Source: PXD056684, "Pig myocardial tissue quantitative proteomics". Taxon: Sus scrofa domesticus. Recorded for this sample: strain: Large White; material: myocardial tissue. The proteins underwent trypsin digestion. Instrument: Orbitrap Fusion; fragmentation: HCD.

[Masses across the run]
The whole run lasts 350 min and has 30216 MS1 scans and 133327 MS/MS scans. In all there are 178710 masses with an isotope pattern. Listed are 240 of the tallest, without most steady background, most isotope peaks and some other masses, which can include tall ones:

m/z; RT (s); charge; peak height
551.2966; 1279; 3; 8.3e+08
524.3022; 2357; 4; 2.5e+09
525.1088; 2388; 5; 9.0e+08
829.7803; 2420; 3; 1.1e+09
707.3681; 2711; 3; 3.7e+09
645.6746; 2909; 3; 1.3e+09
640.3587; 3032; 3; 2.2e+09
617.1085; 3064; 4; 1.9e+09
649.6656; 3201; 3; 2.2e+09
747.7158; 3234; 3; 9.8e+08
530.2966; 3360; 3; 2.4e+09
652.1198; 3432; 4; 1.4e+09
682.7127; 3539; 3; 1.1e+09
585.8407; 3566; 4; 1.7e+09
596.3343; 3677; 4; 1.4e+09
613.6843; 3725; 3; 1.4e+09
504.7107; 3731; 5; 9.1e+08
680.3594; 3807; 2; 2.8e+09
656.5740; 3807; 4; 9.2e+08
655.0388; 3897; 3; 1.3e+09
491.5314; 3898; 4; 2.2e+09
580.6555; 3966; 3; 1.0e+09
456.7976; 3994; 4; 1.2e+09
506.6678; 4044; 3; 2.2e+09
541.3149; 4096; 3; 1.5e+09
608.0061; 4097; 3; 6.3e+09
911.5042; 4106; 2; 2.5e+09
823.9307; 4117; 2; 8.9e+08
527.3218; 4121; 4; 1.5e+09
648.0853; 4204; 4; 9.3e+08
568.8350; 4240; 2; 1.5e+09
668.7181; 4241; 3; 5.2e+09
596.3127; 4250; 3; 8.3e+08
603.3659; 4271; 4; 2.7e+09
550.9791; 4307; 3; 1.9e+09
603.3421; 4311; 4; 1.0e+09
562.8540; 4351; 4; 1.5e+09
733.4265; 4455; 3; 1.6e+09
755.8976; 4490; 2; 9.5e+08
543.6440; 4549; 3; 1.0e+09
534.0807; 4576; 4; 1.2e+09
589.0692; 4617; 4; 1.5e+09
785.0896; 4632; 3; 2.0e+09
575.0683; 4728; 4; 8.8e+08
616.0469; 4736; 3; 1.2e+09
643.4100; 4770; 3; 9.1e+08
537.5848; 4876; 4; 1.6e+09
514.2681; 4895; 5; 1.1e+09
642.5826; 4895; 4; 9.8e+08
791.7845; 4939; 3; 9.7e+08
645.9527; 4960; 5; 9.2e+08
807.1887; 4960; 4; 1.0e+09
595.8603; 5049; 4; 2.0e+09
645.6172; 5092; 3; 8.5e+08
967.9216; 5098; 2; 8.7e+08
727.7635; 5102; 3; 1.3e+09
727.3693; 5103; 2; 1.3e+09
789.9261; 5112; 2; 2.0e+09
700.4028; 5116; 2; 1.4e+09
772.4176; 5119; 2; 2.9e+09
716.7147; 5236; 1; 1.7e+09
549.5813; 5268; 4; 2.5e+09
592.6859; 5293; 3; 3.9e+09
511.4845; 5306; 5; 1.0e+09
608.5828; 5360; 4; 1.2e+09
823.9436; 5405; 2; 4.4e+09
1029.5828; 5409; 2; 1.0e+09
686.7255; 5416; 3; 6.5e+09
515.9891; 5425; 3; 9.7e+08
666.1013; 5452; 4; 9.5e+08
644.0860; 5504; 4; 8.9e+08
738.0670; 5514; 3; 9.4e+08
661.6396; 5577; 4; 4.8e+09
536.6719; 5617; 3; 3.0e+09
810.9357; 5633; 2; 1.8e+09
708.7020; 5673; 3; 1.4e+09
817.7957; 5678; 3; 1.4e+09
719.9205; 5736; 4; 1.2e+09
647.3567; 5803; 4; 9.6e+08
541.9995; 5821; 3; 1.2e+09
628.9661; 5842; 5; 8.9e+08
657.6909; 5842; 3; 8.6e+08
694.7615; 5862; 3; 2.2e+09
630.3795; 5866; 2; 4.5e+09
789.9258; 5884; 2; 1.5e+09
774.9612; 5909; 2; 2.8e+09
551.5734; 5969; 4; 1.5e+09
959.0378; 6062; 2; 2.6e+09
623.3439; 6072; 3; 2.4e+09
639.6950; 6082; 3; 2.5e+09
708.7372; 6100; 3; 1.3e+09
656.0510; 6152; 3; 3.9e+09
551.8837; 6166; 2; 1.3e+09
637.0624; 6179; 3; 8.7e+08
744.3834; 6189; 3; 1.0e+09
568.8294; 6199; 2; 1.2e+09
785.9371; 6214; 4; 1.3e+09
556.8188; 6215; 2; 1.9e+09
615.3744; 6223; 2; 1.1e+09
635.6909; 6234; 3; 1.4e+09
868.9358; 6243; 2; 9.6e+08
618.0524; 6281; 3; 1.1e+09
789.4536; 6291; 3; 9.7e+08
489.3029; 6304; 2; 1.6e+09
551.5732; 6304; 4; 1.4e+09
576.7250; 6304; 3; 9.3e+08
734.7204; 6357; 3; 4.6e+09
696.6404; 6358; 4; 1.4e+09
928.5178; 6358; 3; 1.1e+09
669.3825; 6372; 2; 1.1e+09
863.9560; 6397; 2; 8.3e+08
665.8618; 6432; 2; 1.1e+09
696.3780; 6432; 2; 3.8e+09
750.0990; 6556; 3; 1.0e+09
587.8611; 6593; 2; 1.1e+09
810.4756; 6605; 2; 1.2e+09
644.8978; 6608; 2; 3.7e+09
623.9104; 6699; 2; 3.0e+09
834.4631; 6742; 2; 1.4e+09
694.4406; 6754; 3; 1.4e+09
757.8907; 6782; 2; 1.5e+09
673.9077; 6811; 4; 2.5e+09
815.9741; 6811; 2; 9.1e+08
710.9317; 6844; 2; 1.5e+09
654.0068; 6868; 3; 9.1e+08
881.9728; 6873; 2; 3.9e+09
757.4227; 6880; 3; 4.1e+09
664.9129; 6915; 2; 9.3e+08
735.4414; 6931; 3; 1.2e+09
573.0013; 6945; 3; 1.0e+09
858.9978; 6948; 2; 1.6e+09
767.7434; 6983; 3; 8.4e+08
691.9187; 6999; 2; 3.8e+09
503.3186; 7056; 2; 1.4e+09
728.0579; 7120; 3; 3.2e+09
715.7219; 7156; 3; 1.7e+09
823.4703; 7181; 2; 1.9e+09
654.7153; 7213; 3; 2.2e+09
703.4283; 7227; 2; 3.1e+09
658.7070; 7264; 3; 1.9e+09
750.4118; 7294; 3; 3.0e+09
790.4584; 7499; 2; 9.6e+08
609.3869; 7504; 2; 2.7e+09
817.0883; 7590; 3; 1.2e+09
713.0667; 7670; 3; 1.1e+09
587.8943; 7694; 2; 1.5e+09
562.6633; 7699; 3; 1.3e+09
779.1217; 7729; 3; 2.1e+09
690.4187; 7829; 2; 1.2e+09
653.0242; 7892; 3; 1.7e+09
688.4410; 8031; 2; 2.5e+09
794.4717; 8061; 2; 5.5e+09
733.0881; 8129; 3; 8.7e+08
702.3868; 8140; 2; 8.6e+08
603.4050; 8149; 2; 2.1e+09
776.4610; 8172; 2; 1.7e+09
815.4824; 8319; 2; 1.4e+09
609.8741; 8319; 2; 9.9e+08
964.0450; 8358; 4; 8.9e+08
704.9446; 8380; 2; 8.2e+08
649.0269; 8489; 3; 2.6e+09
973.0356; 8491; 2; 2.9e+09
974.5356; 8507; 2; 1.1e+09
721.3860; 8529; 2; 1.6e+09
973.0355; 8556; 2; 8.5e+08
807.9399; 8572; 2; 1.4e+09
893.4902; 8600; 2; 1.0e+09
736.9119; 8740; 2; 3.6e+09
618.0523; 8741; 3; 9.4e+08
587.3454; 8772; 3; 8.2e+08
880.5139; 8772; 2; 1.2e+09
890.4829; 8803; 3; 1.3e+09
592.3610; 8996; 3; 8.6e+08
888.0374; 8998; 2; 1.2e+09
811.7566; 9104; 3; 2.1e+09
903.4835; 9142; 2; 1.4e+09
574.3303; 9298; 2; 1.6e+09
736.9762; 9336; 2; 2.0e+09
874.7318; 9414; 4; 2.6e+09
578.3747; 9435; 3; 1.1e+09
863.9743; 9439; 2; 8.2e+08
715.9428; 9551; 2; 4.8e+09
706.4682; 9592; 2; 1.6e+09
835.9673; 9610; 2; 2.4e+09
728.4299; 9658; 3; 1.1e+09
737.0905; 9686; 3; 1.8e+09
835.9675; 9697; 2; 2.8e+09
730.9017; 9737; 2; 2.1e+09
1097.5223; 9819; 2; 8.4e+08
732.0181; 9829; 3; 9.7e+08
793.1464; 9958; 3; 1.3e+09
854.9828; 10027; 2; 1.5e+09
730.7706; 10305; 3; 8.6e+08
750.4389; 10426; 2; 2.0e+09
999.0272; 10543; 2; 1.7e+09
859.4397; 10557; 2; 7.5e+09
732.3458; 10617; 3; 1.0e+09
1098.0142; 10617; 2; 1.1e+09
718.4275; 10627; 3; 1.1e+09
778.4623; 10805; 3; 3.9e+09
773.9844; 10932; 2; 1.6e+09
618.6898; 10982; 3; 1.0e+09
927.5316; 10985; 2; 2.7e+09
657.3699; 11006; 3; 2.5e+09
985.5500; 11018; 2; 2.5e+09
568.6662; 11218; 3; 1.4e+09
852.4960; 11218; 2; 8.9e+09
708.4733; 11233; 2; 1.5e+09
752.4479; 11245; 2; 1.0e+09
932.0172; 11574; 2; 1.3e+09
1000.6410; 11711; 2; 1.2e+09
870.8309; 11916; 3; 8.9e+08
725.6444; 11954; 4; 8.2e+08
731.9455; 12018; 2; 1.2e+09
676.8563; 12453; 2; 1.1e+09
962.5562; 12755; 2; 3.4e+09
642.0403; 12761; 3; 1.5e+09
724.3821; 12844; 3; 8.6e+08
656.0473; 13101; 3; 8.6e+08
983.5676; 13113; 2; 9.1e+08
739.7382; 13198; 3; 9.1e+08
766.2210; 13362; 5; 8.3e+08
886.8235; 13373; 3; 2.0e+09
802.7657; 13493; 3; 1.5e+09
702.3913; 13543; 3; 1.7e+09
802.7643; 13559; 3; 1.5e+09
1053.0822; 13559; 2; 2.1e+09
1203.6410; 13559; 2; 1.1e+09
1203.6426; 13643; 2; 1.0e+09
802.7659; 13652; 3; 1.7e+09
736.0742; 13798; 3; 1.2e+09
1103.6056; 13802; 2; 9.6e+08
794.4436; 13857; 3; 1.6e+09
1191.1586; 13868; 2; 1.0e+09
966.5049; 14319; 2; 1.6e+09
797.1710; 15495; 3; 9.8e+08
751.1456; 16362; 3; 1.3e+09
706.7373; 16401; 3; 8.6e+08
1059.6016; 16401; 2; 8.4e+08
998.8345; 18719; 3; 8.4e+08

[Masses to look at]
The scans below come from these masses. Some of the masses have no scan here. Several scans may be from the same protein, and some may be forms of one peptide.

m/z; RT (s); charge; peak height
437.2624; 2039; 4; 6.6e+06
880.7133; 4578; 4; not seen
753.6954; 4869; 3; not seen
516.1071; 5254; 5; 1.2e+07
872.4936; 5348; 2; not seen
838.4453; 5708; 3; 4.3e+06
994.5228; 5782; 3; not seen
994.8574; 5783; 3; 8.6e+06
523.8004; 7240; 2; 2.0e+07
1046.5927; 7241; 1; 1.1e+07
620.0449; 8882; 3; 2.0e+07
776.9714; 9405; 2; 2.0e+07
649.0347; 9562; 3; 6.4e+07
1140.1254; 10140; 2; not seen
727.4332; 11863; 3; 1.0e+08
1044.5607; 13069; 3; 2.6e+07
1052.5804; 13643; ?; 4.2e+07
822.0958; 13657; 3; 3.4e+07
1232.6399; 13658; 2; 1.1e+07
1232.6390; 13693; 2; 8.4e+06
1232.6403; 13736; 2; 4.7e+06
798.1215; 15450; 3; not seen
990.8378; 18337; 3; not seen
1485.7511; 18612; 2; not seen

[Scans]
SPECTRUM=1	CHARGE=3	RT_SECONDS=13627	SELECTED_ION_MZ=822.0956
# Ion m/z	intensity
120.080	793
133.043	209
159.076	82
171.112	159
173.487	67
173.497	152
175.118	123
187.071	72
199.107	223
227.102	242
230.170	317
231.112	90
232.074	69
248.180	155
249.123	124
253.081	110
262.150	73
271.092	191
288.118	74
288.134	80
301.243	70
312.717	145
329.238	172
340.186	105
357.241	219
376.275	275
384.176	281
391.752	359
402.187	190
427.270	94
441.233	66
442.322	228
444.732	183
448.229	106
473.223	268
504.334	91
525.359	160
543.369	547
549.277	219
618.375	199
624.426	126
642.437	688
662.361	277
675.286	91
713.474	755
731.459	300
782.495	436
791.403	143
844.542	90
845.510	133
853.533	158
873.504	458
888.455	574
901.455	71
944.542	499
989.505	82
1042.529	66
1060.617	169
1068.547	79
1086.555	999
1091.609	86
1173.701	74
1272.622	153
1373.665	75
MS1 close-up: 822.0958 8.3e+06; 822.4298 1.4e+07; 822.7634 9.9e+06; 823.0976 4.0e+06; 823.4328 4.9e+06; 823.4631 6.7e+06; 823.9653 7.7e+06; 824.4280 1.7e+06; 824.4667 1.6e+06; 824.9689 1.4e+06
Top candidate: [TMT6plex]-VLTVAC[Carbamidomethyl]AFTGEPTPEITWSR
Assignment confidence: 0.99
From: Titin (A0A8D1CN76)
Peak assignments:
- 120.080: imm. F
- 133.043: imm. C(cam)
- 159.076: internal-TG
- 171.112: internal-VA
- 175.118: y1
- 187.071: internal-GE
- 199.107: internal-PT
- 227.102: internal-EP
- 230.170: whole tag
- 231.112: internal-FT-H2O
- 232.074: internal-AC[Carbamidomethyl]
- 249.123: internal-FT
- 262.150: y2
- 288.118: internal-TGE
- 288.134: internal-TW
- 301.243: a1
- 329.238: b1
- 340.186: internal-PEI
- 441.233: internal-TPEI
- 442.322: b2
- 444.732: y7++
- 448.229: y3
- 525.359: b3-H2O
- 543.369: b3
- 549.277: y4
- 624.426: b4-H2O
- 642.437: b4
- 662.361: y5
- 713.474: b5
- 791.403: y6
- 845.510: a6
- 873.504: b6
- 888.455: y7
- 944.542: b7
- 989.505: y8
- 1068.547: y9-H2O
- 1086.555: y9
- 1091.609: b8
- 1272.622: y11
- 1373.665: y12

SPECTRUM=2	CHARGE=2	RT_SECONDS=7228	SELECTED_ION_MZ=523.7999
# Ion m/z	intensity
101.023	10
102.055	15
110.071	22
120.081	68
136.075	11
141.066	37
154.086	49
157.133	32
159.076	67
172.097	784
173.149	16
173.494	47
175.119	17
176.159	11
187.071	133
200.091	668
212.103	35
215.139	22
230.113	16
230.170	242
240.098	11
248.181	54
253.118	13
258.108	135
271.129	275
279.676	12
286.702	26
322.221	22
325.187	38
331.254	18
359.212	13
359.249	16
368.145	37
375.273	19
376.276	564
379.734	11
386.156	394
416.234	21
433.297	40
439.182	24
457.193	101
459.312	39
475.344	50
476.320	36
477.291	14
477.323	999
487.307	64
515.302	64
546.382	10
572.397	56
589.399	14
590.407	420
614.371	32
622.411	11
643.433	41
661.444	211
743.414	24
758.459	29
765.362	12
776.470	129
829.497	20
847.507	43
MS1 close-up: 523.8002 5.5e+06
Top candidate: [Acetyl]-DLDAITK[TMT6plex]
Assignment confidence: 0.99
From: Phosphoacetylglucosamine mutase (PGM3, F1RQM2)
Peak assignments:
- 159.076: internal-DA-CO
- 187.071: internal-DA
- 215.139: internal-IT
- 230.170: whole tag
- 253.118: b2-H2O
- 271.129: b2
- 322.221: y4-H2O++
- 359.249: y1-NH3
- 368.145: b3-H2O
- 376.276: y1
- 379.734: y5-H2O++
- 386.156: b3
- 439.182: b4-H2O
- 457.193: b4
- 459.312: y2-H2O
- 477.323: y2
- 572.397: y3-H2O
- 590.407: y3
- 643.433: y4-H2O
- 661.444: y4
- 758.459: y5-H2O
- 776.470: y5

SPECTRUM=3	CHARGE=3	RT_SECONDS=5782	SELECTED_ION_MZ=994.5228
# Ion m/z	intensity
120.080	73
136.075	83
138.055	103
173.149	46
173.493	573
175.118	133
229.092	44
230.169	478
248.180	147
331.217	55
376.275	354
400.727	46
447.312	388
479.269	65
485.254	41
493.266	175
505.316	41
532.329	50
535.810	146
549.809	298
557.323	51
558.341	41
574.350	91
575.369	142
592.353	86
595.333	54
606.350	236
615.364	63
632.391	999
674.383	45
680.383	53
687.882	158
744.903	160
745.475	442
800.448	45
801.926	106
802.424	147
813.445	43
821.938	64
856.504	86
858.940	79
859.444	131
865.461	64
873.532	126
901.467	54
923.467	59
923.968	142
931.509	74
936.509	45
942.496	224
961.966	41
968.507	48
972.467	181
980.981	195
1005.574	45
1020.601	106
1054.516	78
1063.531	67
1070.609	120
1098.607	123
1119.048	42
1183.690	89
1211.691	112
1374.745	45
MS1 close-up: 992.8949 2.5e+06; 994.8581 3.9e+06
Top candidate: [TMT6plex]-TSRPENAIIYNNNEDFQIGQAK[TMT6plex] isolated at M+1
Assignment confidence: 0.99
From: Transketolase (TKT, A0A8D2BKD7)
Peak assignments:
- 120.080: imm. F
- 136.075: imm. Y
- 229.092: internal-NN
- 230.169: whole tag
- 331.217: b1
- 376.275: y1
- 400.727: b5++
- 447.312: y2
- 493.266: b7++
- 549.809: b8++
- 557.323: b3-NH3
- 558.341: y3-NH3
- 574.350: b3
- 575.369: y3
- 606.350: b9++
- 615.364: y4-NH3
- 632.391: y4
- 687.882: b10++
- 744.903: b11++
- 745.475: y5
- 800.448: b5
- 801.926: b12++
- 802.424: b12++ M+1
- 856.504: y6-NH3
- 858.940: b13++
- 859.444: b13++ M+1
- 873.532: y6
- 923.467: b14++
- 923.968: b14++ M+1
- 968.507: b7-NH3
- 972.467: b15-NH3++
- 980.981: b15++
- 1020.601: y7
- 1054.516: b16++
- 1070.609: a8
- 1098.607: b8
- 1183.690: a9
- 1211.691: b9
- 1374.745: b10

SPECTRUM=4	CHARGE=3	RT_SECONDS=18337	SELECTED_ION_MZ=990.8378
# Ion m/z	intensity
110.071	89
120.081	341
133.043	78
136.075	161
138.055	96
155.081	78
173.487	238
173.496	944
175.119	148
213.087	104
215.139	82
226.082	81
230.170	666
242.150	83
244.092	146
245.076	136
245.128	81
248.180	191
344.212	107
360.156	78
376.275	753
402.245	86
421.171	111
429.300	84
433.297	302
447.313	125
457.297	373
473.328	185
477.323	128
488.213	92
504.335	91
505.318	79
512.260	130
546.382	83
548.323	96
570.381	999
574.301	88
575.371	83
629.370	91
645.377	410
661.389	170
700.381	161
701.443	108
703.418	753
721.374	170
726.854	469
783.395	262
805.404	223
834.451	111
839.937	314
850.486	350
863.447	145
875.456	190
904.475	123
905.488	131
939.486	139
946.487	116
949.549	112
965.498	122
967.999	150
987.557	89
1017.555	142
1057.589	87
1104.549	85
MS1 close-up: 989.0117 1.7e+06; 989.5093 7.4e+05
Top candidate: [TMT6plex]-QDGGLYTLSLGNEFGSDSATVNINIR
Assignment confidence: 0.60
From: Titin (A0A8D1CN76), if the peptide is right
Peak assignments:
- 120.081: imm. F
- 136.075: imm. Y
- 175.119: y1
- 230.170: whole tag
- 402.245: y3
- 512.260: b3-H2O
- 629.370: y5
- 700.381: b5
- 863.447: b6
- 946.487: b7-H2O
- 987.557: y9

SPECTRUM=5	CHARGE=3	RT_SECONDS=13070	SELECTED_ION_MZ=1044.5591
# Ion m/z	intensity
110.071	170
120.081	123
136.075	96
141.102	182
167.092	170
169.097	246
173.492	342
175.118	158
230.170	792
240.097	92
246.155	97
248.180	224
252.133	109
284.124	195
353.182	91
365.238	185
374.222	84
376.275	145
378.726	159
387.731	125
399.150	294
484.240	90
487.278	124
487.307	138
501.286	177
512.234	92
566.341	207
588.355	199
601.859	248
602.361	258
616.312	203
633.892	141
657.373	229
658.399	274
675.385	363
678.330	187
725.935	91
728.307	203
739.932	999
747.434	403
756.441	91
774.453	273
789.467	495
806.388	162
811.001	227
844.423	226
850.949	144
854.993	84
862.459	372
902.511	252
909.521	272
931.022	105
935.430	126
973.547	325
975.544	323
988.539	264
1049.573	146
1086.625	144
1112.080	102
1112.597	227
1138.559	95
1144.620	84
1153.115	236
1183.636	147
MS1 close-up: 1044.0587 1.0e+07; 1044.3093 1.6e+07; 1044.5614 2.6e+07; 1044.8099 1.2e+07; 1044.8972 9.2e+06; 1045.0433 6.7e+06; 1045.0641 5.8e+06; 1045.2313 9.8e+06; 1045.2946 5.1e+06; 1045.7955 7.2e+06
Top candidate: [TMT6plex]-GVDDLDFFIGDEAIEK[TMT6plex]PTYATK[TMT6plex]
Assignment confidence: 0.90
From: Actin-related protein 3 (ACTR3, A0A0B8RZS4)
Peak assignments:
- 120.081: imm. F
- 136.075: imm. Y
- 230.170: whole tag
- 376.275: y1
- 501.286: b3
- 616.312: b4
- 633.892: y7++
- 844.423: b6
- 854.993: y11++
- 909.521: y6
- 1112.080: b16++
- 1138.559: b8
- 1144.620: y16++

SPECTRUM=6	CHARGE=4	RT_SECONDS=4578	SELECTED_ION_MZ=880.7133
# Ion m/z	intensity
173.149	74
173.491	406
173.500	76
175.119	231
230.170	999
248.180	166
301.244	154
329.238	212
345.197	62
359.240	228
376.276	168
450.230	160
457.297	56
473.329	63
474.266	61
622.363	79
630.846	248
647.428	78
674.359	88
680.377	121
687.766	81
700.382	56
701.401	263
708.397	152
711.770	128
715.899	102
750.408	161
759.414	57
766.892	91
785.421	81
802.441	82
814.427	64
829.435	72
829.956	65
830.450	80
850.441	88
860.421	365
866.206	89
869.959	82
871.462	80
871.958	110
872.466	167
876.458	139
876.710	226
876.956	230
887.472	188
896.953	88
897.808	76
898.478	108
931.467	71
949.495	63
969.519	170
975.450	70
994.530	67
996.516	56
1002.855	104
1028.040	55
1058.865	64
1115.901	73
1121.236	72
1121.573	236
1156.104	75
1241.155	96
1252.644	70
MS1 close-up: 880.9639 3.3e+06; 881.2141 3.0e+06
Top candidate: [TMT6plex]-VQNEEGK[TMT6plex]C[Carbamidomethyl]EVTEVNK[TMT6plex]LDGEASINNR
Assignment confidence: 0.90
From: Activator of 90 kDa heat shock protein ATPase homolog 1 (A0A8D1MXQ8)
Peak assignments:
- 175.119: y1
- 230.170: whole tag
- 301.244: a1
- 329.238: b1
- 457.297: b2
- 622.363: b7++
- 674.359: y6
- 700.382: b4
- 766.892: b9++
- 829.435: b5
- 829.956: y13++
- 830.450: y13++ M+1
- 860.421: y8
- 876.458: p-NH3++++
- 876.710: p-NH3++++ M+1
- 876.956: p-NH3++++ M+2
- 887.472: b17+++
- 897.808: y20+++
- 931.467: b12++
- 949.495: b19+++
- 975.450: y9
- 994.530: y16++
- 1115.901: b24+++

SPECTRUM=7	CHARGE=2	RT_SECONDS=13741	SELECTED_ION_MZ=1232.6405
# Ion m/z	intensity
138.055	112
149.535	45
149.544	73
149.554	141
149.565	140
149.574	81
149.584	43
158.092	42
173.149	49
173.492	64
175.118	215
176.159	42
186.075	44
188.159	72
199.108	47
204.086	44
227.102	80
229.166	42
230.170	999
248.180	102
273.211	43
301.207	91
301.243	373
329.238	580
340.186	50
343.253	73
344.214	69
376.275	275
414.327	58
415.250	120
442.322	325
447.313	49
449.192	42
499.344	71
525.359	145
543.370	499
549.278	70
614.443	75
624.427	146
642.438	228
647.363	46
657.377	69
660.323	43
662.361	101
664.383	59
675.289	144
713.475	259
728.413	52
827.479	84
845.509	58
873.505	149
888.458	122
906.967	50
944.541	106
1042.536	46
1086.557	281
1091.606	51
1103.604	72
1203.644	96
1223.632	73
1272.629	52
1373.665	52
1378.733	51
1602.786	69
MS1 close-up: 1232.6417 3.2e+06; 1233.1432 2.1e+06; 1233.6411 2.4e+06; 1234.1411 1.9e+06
The same neutral mass as scan 1, at another charge, but 2 min later. Shared peaks include that scan's b8, y1, y4, y5, y7, y9, y11 and y12.
Top candidate: [TMT6plex]-VLTVAC[Carbamidomethyl]AFTGEPTPEITWSR
Assignment confidence: 0.99
From: Titin (A0A8D1CN76)
Peak assignments:
- 158.092: y1-NH3
- 175.118: y1
- 199.108: internal-PT
- 227.102: internal-EP
- 230.170: whole tag
- 301.243: a1
- 329.238: b1
- 340.186: internal-PEI
- 414.327: a2
- 442.322: b2
- 525.359: b3-H2O
- 543.370: b3
- 549.278: y4
- 614.443: a4
- 624.427: b4-H2O
- 642.438: b4
- 662.361: y5
- 713.475: b5
- 845.509: a6
- 873.505: b6
- 888.458: y7
- 944.541: b7
- 1086.557: y9
- 1091.606: b8
- 1223.632: p-H2O++
- 1272.629: y11
- 1373.665: y12
- 1378.733: b11

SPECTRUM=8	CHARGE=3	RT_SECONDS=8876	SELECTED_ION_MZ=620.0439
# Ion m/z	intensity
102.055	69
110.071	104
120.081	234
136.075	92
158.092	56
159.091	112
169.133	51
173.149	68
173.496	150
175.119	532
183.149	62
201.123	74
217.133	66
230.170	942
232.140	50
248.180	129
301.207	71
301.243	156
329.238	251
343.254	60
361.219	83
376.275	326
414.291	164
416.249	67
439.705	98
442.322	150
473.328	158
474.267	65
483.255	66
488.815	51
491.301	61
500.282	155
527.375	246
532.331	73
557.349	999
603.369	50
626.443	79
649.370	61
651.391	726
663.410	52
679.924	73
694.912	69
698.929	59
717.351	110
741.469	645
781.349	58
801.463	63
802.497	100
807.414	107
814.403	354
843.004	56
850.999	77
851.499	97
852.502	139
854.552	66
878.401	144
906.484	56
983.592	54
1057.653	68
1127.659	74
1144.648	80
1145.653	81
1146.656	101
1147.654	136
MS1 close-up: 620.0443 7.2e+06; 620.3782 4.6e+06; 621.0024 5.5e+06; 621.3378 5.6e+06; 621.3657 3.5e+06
Top candidate: [TMT6plex]-VLDPFTVK[TMT6plex]PLDR
Assignment confidence: 0.99
From: Transketolase (TKT, A0A8D2BKD7)
Peak assignments:
- 120.081: imm. F
- 158.092: y1-NH3
- 175.119: y1
- 230.170: whole tag
- 301.243: a1
- 329.238: b1
- 442.322: b2
- 483.255: y4-NH3
- 500.282: y4
- 557.349: b3
- 651.391: y9++
- 679.924: b8++
- 801.463: b5
- 802.497: internal-PFTVK[TMT6plex]
- 1057.653: y7
Apparently also in the isolation window: [TMT6plex]-AILVDLEPGTM[Oxidation]DSVR (3+), giving y3 361.219, b2 414.291, b3 527.375, b4 626.443, b5 741.469, y7 781.349, b6 854.552, y8 878.401, b7 983.592

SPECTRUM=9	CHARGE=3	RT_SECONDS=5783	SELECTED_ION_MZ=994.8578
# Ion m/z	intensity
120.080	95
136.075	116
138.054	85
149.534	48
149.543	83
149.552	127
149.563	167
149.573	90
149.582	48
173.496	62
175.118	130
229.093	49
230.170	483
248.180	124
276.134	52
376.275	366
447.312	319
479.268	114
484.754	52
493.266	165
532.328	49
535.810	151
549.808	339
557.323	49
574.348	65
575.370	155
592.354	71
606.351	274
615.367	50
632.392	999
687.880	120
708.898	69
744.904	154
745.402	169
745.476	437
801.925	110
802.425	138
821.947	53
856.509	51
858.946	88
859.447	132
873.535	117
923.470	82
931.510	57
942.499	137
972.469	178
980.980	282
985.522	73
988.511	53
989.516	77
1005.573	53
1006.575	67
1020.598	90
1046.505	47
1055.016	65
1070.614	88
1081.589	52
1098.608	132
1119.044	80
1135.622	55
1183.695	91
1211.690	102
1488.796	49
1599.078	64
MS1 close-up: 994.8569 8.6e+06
Top candidate: [TMT6plex]-TSRPENAIIYNNNEDFQIGQAK[TMT6plex] isolated at M+2
Assignment confidence: 0.99
From: Transketolase (TKT, A0A8D2BKD7)
Peak assignments:
- 120.080: imm. F
- 136.075: imm. Y
- 229.093: internal-NN
- 230.170: whole tag
- 276.134: internal-FQ
- 376.275: y1
- 447.312: y2
- 484.754: b7-NH3++
- 493.266: b7++
- 549.808: b8++
- 557.323: b3-NH3
- 574.348: b3
- 575.370: y3
- 606.351: b9++
- 615.367: y4-NH3
- 632.392: y4
- 687.880: b10++
- 744.904: b11++
- 745.402: b11++ M+1
- 745.476: y5
- 801.925: b12++
- 802.425: b12++ M+1
- 856.509: y6-NH3
- 858.946: b13++
- 859.447: b13++ M+1
- 873.535: y6
- 923.470: b14++
- 972.469: b15-NH3++
- 980.980: b15++
- 985.522: b7
- 988.511: p-NH3+++
- 989.516: y15-H2O++
- 1020.598: y7
- 1070.614: a8
- 1081.589: b8-NH3
- 1098.608: b8
- 1135.622: y8
- 1183.695: a9
- 1211.690: b9
- 1488.796: b11

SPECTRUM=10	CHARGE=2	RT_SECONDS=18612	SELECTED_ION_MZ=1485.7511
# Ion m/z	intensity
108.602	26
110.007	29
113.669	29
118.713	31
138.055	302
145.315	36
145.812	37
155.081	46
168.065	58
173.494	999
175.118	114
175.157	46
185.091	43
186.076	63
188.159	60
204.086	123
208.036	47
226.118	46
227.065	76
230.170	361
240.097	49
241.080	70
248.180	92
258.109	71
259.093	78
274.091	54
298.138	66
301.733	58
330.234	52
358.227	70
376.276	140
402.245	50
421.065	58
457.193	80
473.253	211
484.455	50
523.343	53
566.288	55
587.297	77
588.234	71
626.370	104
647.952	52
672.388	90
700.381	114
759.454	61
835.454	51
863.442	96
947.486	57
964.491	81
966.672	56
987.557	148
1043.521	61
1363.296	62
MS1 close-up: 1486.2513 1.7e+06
Top candidate: [TMT6plex]-QDGGLYTLSLGNEFGSDSATVNINIR
Assignment confidence: 0.90
From: Titin (A0A8D1CN76)
Peak assignments:
- 175.118: y1
- 230.170: whole tag
- 330.234: a1
- 358.227: b1
- 402.245: y3
- 473.253: b2
- 587.297: b4
- 672.388: a5
- 700.381: b5
- 835.454: a6
- 863.442: b6
- 964.491: b7
- 987.557: y9

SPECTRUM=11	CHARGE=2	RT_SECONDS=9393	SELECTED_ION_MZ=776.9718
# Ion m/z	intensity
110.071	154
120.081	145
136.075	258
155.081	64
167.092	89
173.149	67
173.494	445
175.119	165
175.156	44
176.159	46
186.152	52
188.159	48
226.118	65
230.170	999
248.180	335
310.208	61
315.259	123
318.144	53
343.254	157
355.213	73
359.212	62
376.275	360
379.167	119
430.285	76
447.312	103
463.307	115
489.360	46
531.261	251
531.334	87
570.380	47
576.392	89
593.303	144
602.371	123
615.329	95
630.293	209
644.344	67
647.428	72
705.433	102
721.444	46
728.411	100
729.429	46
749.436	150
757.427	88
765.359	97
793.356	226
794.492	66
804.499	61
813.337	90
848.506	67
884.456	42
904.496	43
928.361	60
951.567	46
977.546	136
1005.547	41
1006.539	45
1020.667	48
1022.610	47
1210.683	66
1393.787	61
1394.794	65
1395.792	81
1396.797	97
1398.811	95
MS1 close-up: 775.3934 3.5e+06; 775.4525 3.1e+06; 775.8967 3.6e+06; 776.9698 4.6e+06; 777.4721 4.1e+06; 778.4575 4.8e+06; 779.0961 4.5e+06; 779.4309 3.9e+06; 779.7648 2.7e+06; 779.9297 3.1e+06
Top candidate: [TMT6plex]-LSTAFVELSK[TMT6plex]
Assignment confidence: 0.99
From: Phosphoacetylglucosamine mutase (PGM3, F1RQM2)
Peak assignments:
- 120.081: imm. F
- 230.170: whole tag
- 315.259: a1
- 343.254: b1
- 376.275: y1
- 430.285: b2
- 463.307: y2
- 531.334: b3
- 576.392: y3
- 602.371: b4
- 705.433: y4
- 721.444: a5
- 749.436: b5
- 804.499: y5
- 848.506: b6
- 951.567: y6
- 977.546: b7
- 1022.610: y7
- 1210.683: y9
Apparently also in the isolation window: [TMT6plex]-EGDLLFTVAK[TMT6plex] (2+), giving y2 447.312, b3 531.261, b4 644.344, y4 647.428, b5 757.427, y5 794.492, b6 904.496, b7 1005.547, y7 1020.667

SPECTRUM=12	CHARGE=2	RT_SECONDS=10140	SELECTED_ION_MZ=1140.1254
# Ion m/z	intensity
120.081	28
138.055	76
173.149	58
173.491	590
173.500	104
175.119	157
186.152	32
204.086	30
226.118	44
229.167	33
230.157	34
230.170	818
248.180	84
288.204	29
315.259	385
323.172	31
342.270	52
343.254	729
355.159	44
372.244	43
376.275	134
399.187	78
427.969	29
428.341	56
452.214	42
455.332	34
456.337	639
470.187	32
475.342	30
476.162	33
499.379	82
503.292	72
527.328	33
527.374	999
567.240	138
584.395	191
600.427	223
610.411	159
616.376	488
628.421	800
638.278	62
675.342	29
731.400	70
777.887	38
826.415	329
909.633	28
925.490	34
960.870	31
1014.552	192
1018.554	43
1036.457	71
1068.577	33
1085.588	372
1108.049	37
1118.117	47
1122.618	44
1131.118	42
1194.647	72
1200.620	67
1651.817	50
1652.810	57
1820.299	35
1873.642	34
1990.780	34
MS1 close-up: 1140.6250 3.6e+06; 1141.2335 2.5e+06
Top candidate: [TMT6plex]-ILATPPQEDAPSVDITNIR
Assignment confidence: 0.99
From: Transketolase (TKT, A0A8D2BKD7)
Peak assignments:
- 175.119: y1
- 226.118: internal-PQ
- 230.170: whole tag
- 288.204: y2
- 315.259: a1
- 323.172: internal-PPQ
- 343.254: b1
- 355.159: internal-PQE
- 399.187: internal-PSVD
- 428.341: a2
- 452.214: internal-PPQE
- 456.337: b2
- 470.187: internal-PQED
- 499.379: a3
- 503.292: y4
- 527.374: b3
- 567.240: internal-PPQED
- 600.427: a4
- 610.411: b4-H2O
- 616.376: y5
- 628.421: b4
- 638.278: internal-PPQEDA
- 731.400: y6
- 777.887: y14++
- 826.415: y15++
- 1014.552: y9
- 1085.588: y10
- 1131.118: p-H2O++
- 1194.647: b9
- 1200.620: y11
- 1651.817: y15
- 1652.810: y15 M+1

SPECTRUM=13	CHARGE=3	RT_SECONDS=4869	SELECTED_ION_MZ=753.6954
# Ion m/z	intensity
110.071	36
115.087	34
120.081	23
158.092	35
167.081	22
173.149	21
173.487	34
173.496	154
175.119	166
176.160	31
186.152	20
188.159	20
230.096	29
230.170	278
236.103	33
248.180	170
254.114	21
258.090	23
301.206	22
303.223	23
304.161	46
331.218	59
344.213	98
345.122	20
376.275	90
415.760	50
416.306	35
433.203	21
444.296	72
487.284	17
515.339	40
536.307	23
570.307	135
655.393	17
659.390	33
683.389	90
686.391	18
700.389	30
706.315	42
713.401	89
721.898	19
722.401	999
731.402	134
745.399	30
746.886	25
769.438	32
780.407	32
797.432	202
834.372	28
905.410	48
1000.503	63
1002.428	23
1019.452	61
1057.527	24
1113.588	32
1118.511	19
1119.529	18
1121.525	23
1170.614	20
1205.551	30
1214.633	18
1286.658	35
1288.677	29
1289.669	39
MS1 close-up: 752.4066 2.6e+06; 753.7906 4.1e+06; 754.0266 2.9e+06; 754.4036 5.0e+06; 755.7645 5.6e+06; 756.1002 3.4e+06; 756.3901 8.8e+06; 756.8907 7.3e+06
Top candidate: [TMT6plex]-NPELNPC[Carbamidomethyl]SVNAQC[Carbamidomethyl]IEER
Assignment confidence: 0.99
From: Thrombospondin-4 (THBS4, A0A8D1EN72)
Peak assignments:
- 158.092: y1-NH3
- 175.119: y1
- 230.170: whole tag
- 304.161: y2
- 344.213: b1
- 345.122: internal-PC[Carbamidomethyl]S
- 433.203: y3
- 570.307: b3
- 655.393: a4
- 683.389: b4
- 706.315: y5
- 769.438: a5
- 780.407: b5-NH3
- 797.432: b5
- 834.372: y6
- 905.410: y7
- 1002.428: y8-NH3
- 1019.452: y8
- 1118.511: y9
- 1205.551: y10

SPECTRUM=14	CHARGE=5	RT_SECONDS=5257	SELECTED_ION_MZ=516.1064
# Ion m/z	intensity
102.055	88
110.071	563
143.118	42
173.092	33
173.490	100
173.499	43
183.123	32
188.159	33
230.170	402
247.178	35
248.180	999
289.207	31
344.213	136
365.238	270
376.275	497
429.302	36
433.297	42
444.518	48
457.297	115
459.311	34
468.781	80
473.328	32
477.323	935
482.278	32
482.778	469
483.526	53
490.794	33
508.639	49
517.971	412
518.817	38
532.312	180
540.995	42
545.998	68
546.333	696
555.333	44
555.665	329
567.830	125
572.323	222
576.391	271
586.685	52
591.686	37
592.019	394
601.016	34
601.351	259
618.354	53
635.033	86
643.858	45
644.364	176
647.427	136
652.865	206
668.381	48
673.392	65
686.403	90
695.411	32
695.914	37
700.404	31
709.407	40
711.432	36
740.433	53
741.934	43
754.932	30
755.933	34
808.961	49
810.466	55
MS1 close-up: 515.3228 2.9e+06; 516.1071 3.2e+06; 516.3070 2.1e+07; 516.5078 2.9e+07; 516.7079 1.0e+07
Top candidate: not identified

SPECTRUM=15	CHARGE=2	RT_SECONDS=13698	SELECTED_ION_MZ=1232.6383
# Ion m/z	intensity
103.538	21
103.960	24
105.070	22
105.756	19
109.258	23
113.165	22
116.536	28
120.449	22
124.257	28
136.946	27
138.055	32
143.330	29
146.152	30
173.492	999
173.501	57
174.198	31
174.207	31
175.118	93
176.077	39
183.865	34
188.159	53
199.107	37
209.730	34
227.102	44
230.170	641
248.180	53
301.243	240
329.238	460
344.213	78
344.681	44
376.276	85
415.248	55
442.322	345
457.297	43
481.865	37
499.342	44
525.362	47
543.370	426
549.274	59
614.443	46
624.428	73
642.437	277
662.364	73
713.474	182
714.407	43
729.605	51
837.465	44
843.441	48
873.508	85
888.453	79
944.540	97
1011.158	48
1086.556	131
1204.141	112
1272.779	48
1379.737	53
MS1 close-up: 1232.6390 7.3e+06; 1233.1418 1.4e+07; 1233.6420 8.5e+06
Same neutral mass as scan 1, in a different charge state. The peaks in common include scan 1's b5, b6, b7, y1, y4, y5, y7 and y9.
Top candidate: [TMT6plex]-VLTVAC[Carbamidomethyl]AFTGEPTPEITWSR
Assignment confidence: 0.99
From: Titin (A0A8D1CN76)
Peak assignments:
- 175.118: y1
- 199.107: internal-PT
- 227.102: internal-EP
- 230.170: whole tag
- 301.243: a1
- 329.238: b1
- 442.322: b2
- 525.362: b3-H2O
- 543.370: b3
- 549.274: y4
- 614.443: a4
- 624.428: b4-H2O
- 642.437: b4
- 662.364: y5
- 713.474: b5
- 873.508: b6
- 888.453: y7
- 944.540: b7
- 1086.556: y9

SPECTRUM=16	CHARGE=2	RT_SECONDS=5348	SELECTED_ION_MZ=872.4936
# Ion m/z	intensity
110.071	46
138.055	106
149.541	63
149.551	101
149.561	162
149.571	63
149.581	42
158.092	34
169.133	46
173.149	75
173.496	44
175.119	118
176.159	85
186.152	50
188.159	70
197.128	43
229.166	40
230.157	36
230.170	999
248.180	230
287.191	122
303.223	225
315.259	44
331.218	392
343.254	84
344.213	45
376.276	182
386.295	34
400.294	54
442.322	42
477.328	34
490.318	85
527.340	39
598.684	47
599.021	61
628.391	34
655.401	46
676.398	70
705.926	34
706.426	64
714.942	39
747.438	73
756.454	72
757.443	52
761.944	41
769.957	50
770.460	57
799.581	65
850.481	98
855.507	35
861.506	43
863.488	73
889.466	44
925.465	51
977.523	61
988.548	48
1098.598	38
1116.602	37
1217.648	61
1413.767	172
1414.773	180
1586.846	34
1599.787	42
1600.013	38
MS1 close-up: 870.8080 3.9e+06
Top candidate: [TMT6plex]-TPVTQVNEVTGTLR
Assignment confidence: 0.99
From: Large ribosomal subunit protein mL49 (A0A8A0RSY7)
Peak assignments:
- 158.092: y1-NH3
- 175.119: y1
- 230.170: whole tag
- 303.223: a1
- 331.218: b1
- 527.340: b3
- 628.391: b4
- 756.454: b5
- 855.507: b6
- 863.488: p-H2O++
- 889.466: y8
- 988.548: y9
- 1098.598: b8
- 1116.602: y10
- 1217.648: y11
- 1413.767: y13
- 1414.773: y13 M+1

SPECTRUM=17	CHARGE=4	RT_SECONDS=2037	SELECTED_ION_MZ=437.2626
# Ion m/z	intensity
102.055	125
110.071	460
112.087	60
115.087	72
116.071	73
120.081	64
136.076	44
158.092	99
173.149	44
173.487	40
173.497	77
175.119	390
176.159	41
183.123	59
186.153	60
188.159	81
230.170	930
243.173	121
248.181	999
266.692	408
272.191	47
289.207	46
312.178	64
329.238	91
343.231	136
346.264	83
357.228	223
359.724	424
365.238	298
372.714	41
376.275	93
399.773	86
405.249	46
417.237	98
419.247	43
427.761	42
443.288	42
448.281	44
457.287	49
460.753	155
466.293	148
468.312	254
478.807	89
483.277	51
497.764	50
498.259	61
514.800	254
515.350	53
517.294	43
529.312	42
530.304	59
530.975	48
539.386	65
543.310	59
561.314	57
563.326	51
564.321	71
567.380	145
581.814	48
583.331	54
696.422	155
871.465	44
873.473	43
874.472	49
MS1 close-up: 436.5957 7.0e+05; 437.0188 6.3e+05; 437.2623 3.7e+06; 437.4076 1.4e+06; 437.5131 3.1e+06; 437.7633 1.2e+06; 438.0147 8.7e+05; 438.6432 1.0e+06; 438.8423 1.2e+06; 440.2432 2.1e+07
Top candidate: unknown

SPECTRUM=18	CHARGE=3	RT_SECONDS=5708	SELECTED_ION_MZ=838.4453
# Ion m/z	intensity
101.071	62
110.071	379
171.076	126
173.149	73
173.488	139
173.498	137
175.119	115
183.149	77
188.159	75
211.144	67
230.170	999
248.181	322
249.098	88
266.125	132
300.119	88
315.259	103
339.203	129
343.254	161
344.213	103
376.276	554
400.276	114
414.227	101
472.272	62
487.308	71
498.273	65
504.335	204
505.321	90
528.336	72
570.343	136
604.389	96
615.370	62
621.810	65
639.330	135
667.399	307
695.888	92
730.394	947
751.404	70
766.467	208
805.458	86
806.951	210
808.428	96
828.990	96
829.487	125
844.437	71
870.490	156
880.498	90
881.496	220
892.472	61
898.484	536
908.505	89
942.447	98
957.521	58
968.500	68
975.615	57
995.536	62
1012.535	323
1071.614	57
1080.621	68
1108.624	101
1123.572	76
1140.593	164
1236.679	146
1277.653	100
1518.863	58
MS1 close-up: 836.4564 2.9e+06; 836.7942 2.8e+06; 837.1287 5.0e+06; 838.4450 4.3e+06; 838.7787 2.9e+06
Top candidate: [TMT6plex]-LGQSDPAPLQHQMDVYQK[TMT6plex]
Assignment confidence: 0.99
From: Transketolase (TKT, A0A8D2BKD7)
Peak assignments:
- 101.071: imm. Q
- 110.071: imm. H
- 183.149: internal-PL-CO
- 211.144: internal-PL
- 230.170: whole tag
- 266.125: internal-QH
- 300.119: internal-SDP
- 315.259: a1
- 339.203: internal-PLQ
- 343.254: b1
- 376.276: y1
- 400.276: b2
- 487.308: y2-NH3
- 504.335: y2
- 528.336: b3
- 615.370: b4
- 639.330: y8++
- 667.399: y3
- 730.394: b5
- 751.404: b12++
- 766.467: y4
- 808.428: y11++
- 870.490: a7
- 881.496: y5
- 892.472: y13++
- 898.484: b7
- 995.536: b8
- 1012.535: y6
- 1080.621: a9
- 1108.624: b9
- 1123.572: y7-NH3
- 1140.593: y7
- 1236.679: b10
- 1277.653: y8
Apparently also in the isolation window: [TMT6plex]-NAGVEGSLIVEK[TMT6plex] (2+), giving b3 472.272, y2 505.321, y3 604.389, b7 844.437, b8 957.521

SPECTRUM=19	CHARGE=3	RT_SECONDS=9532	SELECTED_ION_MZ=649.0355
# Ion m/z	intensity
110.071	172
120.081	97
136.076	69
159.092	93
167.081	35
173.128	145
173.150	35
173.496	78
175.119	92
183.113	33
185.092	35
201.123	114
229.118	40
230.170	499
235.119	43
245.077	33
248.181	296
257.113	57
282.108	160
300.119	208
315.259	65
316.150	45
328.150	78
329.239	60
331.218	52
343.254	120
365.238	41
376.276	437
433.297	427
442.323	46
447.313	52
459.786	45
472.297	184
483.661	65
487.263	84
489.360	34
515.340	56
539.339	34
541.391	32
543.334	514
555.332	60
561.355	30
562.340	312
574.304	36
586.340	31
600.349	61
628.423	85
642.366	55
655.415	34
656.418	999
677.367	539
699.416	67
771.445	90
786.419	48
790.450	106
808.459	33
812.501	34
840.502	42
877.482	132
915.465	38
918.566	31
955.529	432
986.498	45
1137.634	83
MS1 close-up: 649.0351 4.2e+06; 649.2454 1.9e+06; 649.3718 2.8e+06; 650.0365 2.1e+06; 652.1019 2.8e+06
Top candidate: [TMT6plex]-IEALPSDISIDEGK[TMT6plex]
Assignment confidence: 0.99
From: Titin (A0A8D1CN76)
Peak assignments:
- 167.081: internal-PS-H2O
- 173.128: internal-IS-CO
- 183.113: internal-IS-H2O
- 185.092: internal-PS
- 201.123: internal-IS
- 229.118: internal-DI
- 230.170: whole tag
- 245.077: internal-DE
- 282.108: internal-PSD-H2O
- 300.119: internal-PSD
- 315.259: a1
- 316.150: internal-SDI
- 343.254: b1
- 376.276: y1
- 433.297: y2
- 472.297: b2
- 515.340: a3
- 543.334: b3
- 562.340: y3
- 628.423: a4
- 656.418: b4
- 677.367: y4
- 790.450: y5
- 840.502: b6
- 877.482: y6
- 955.529: b7
- 1137.634: b9-H2O
Apparently also in the isolation window: [TMT6plex]-LVVDDTC[Carbamidomethyl]TLVIPQSR (3+), giving y1 175.119, b2 442.323, y4 487.263, b3 541.391, y5 600.349, y6 699.416, b5 771.445, y7 812.501

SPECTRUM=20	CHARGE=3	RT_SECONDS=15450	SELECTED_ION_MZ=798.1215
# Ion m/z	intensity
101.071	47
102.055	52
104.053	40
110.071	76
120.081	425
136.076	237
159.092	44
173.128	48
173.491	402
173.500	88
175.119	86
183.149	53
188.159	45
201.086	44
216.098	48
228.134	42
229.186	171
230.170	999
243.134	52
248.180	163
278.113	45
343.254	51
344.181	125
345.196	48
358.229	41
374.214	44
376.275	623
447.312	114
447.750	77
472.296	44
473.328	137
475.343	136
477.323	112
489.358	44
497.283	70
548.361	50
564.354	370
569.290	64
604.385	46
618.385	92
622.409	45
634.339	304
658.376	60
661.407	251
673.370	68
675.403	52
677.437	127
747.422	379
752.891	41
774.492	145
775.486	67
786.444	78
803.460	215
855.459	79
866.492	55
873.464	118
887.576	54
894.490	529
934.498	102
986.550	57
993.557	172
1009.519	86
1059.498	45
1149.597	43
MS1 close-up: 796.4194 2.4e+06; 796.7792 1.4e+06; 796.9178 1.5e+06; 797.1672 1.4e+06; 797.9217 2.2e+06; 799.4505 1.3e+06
Top candidate: [TMT6plex]-QFLGQMSQLNQLLGEVK[TMT6plex] isolated at M+1
Assignment confidence: 0.99
From: Thrombospondin-4 (THBS4, A0A8D1EN72)
Peak assignments:
- 101.071: imm. Q
- 102.055: imm. E
- 104.053: imm. M
- 120.081: imm. F
- 230.170: whole tag
- 358.229: b1
- 376.275: y1
- 475.343: y2
- 604.385: y3
- 618.385: b3
- 658.376: b4-NH3
- 661.407: y4
- 675.403: b4
- 774.492: y5
- 803.460: b5
- 887.576: y6
- 934.498: b6
- 1149.597: b8

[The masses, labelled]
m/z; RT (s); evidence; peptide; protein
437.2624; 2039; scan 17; no label; -
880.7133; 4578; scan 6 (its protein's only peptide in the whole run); [TMT6plex]-VQNEEGK[TMT6plex]C[Carbamidomethyl]EVTEVNK[TMT6plex]LDGEASINNR; Activator of 90 kDa heat shock protein ATPase homolog 1 (A0A8D1MXQ8) (rests on one peptide)
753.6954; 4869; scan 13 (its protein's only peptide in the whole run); [TMT6plex]-NPELNPC[Carbamidomethyl]SVNAQC[Carbamidomethyl]IEER; THBS4 (rests on one peptide)
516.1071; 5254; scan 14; no label; -
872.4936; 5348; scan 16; [TMT6plex]-TPVTQVNEVTGTLR; Large ribosomal subunit protein mL49 (A0A8A0RSY7)
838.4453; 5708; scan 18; [TMT6plex]-LGQSDPAPLQHQMDVYQK[TMT6plex]; TKT
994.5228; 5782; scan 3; [TMT6plex]-TSRPENAIIYNNNEDFQIGQAK[TMT6plex] isolated at M+1; TKT
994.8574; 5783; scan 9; [TMT6plex]-TSRPENAIIYNNNEDFQIGQAK[TMT6plex] isolated at M+2; TKT
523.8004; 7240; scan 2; [Acetyl]-DLDAITK[TMT6plex]; PGM3
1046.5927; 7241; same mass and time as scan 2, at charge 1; [Acetyl]-DLDAITK[TMT6plex]; PGM3
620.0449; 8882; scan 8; [TMT6plex]-VLDPFTVK[TMT6plex]PLDR; TKT
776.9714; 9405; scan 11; [TMT6plex]-LSTAFVELSK[TMT6plex]; PGM3
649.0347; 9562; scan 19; [TMT6plex]-IEALPSDISIDEGK[TMT6plex]; Titin (A0A8D1CN76)
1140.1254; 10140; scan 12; [TMT6plex]-ILATPPQEDAPSVDITNIR; TKT
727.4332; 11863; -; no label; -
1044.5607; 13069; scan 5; [TMT6plex]-GVDDLDFFIGDEAIEK[TMT6plex]PTYATK[TMT6plex]; ACTR3
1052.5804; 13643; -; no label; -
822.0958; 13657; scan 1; [TMT6plex]-VLTVAC[Carbamidomethyl]AFTGEPTPEITWSR; Titin (A0A8D1CN76)
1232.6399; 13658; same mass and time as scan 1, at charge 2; [TMT6plex]-VLTVAC[Carbamidomethyl]AFTGEPTPEITWSR; Titin (A0A8D1CN76)
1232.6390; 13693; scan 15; [TMT6plex]-VLTVAC[Carbamidomethyl]AFTGEPTPEITWSR; Titin (A0A8D1CN76)
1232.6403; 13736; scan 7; [TMT6plex]-VLTVAC[Carbamidomethyl]AFTGEPTPEITWSR; Titin (A0A8D1CN76)
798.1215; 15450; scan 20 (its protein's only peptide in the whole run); [TMT6plex]-QFLGQMSQLNQLLGEVK[TMT6plex] isolated at M+1; THBS4 (rests on one peptide)
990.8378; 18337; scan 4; [TMT6plex]-QDGGLYTLSLGNEFGSDSATVNINIR (uncertain); Titin (A0A8D1CN76), if the peptide is right
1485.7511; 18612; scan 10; [TMT6plex]-QDGGLYTLSLGNEFGSDSATVNINIR; Titin (A0A8D1CN76)

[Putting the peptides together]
- Scans 1, 7, 10, 15 and 19: 3 peptides of Titin (A0A8D1CN76). These scans cover residues 26930-26963 and 26996-27021 of its 27023 residues. Scan 4 may belong here too.
- Scans 2 and 11: 2 peptides of Phosphoacetylglucosamine mutase (PGM3, F1RQM2). These scans cover residues 2-8 and 187-196 of its 542 residues.
- Scans 3, 8, 9, 12 and 18: 4 peptides of Transketolase (TKT, A0A8D2BKD7). These scans cover residues 299-316, 396-414, 584-605 and 643-654 of its 735 residues.
- Scans 13 and 20: 2 peptides of Thrombospondin-4 (THBS4, A0A8D1EN72). These scans cover residues 244-260 and 441-457 of its 976 residues.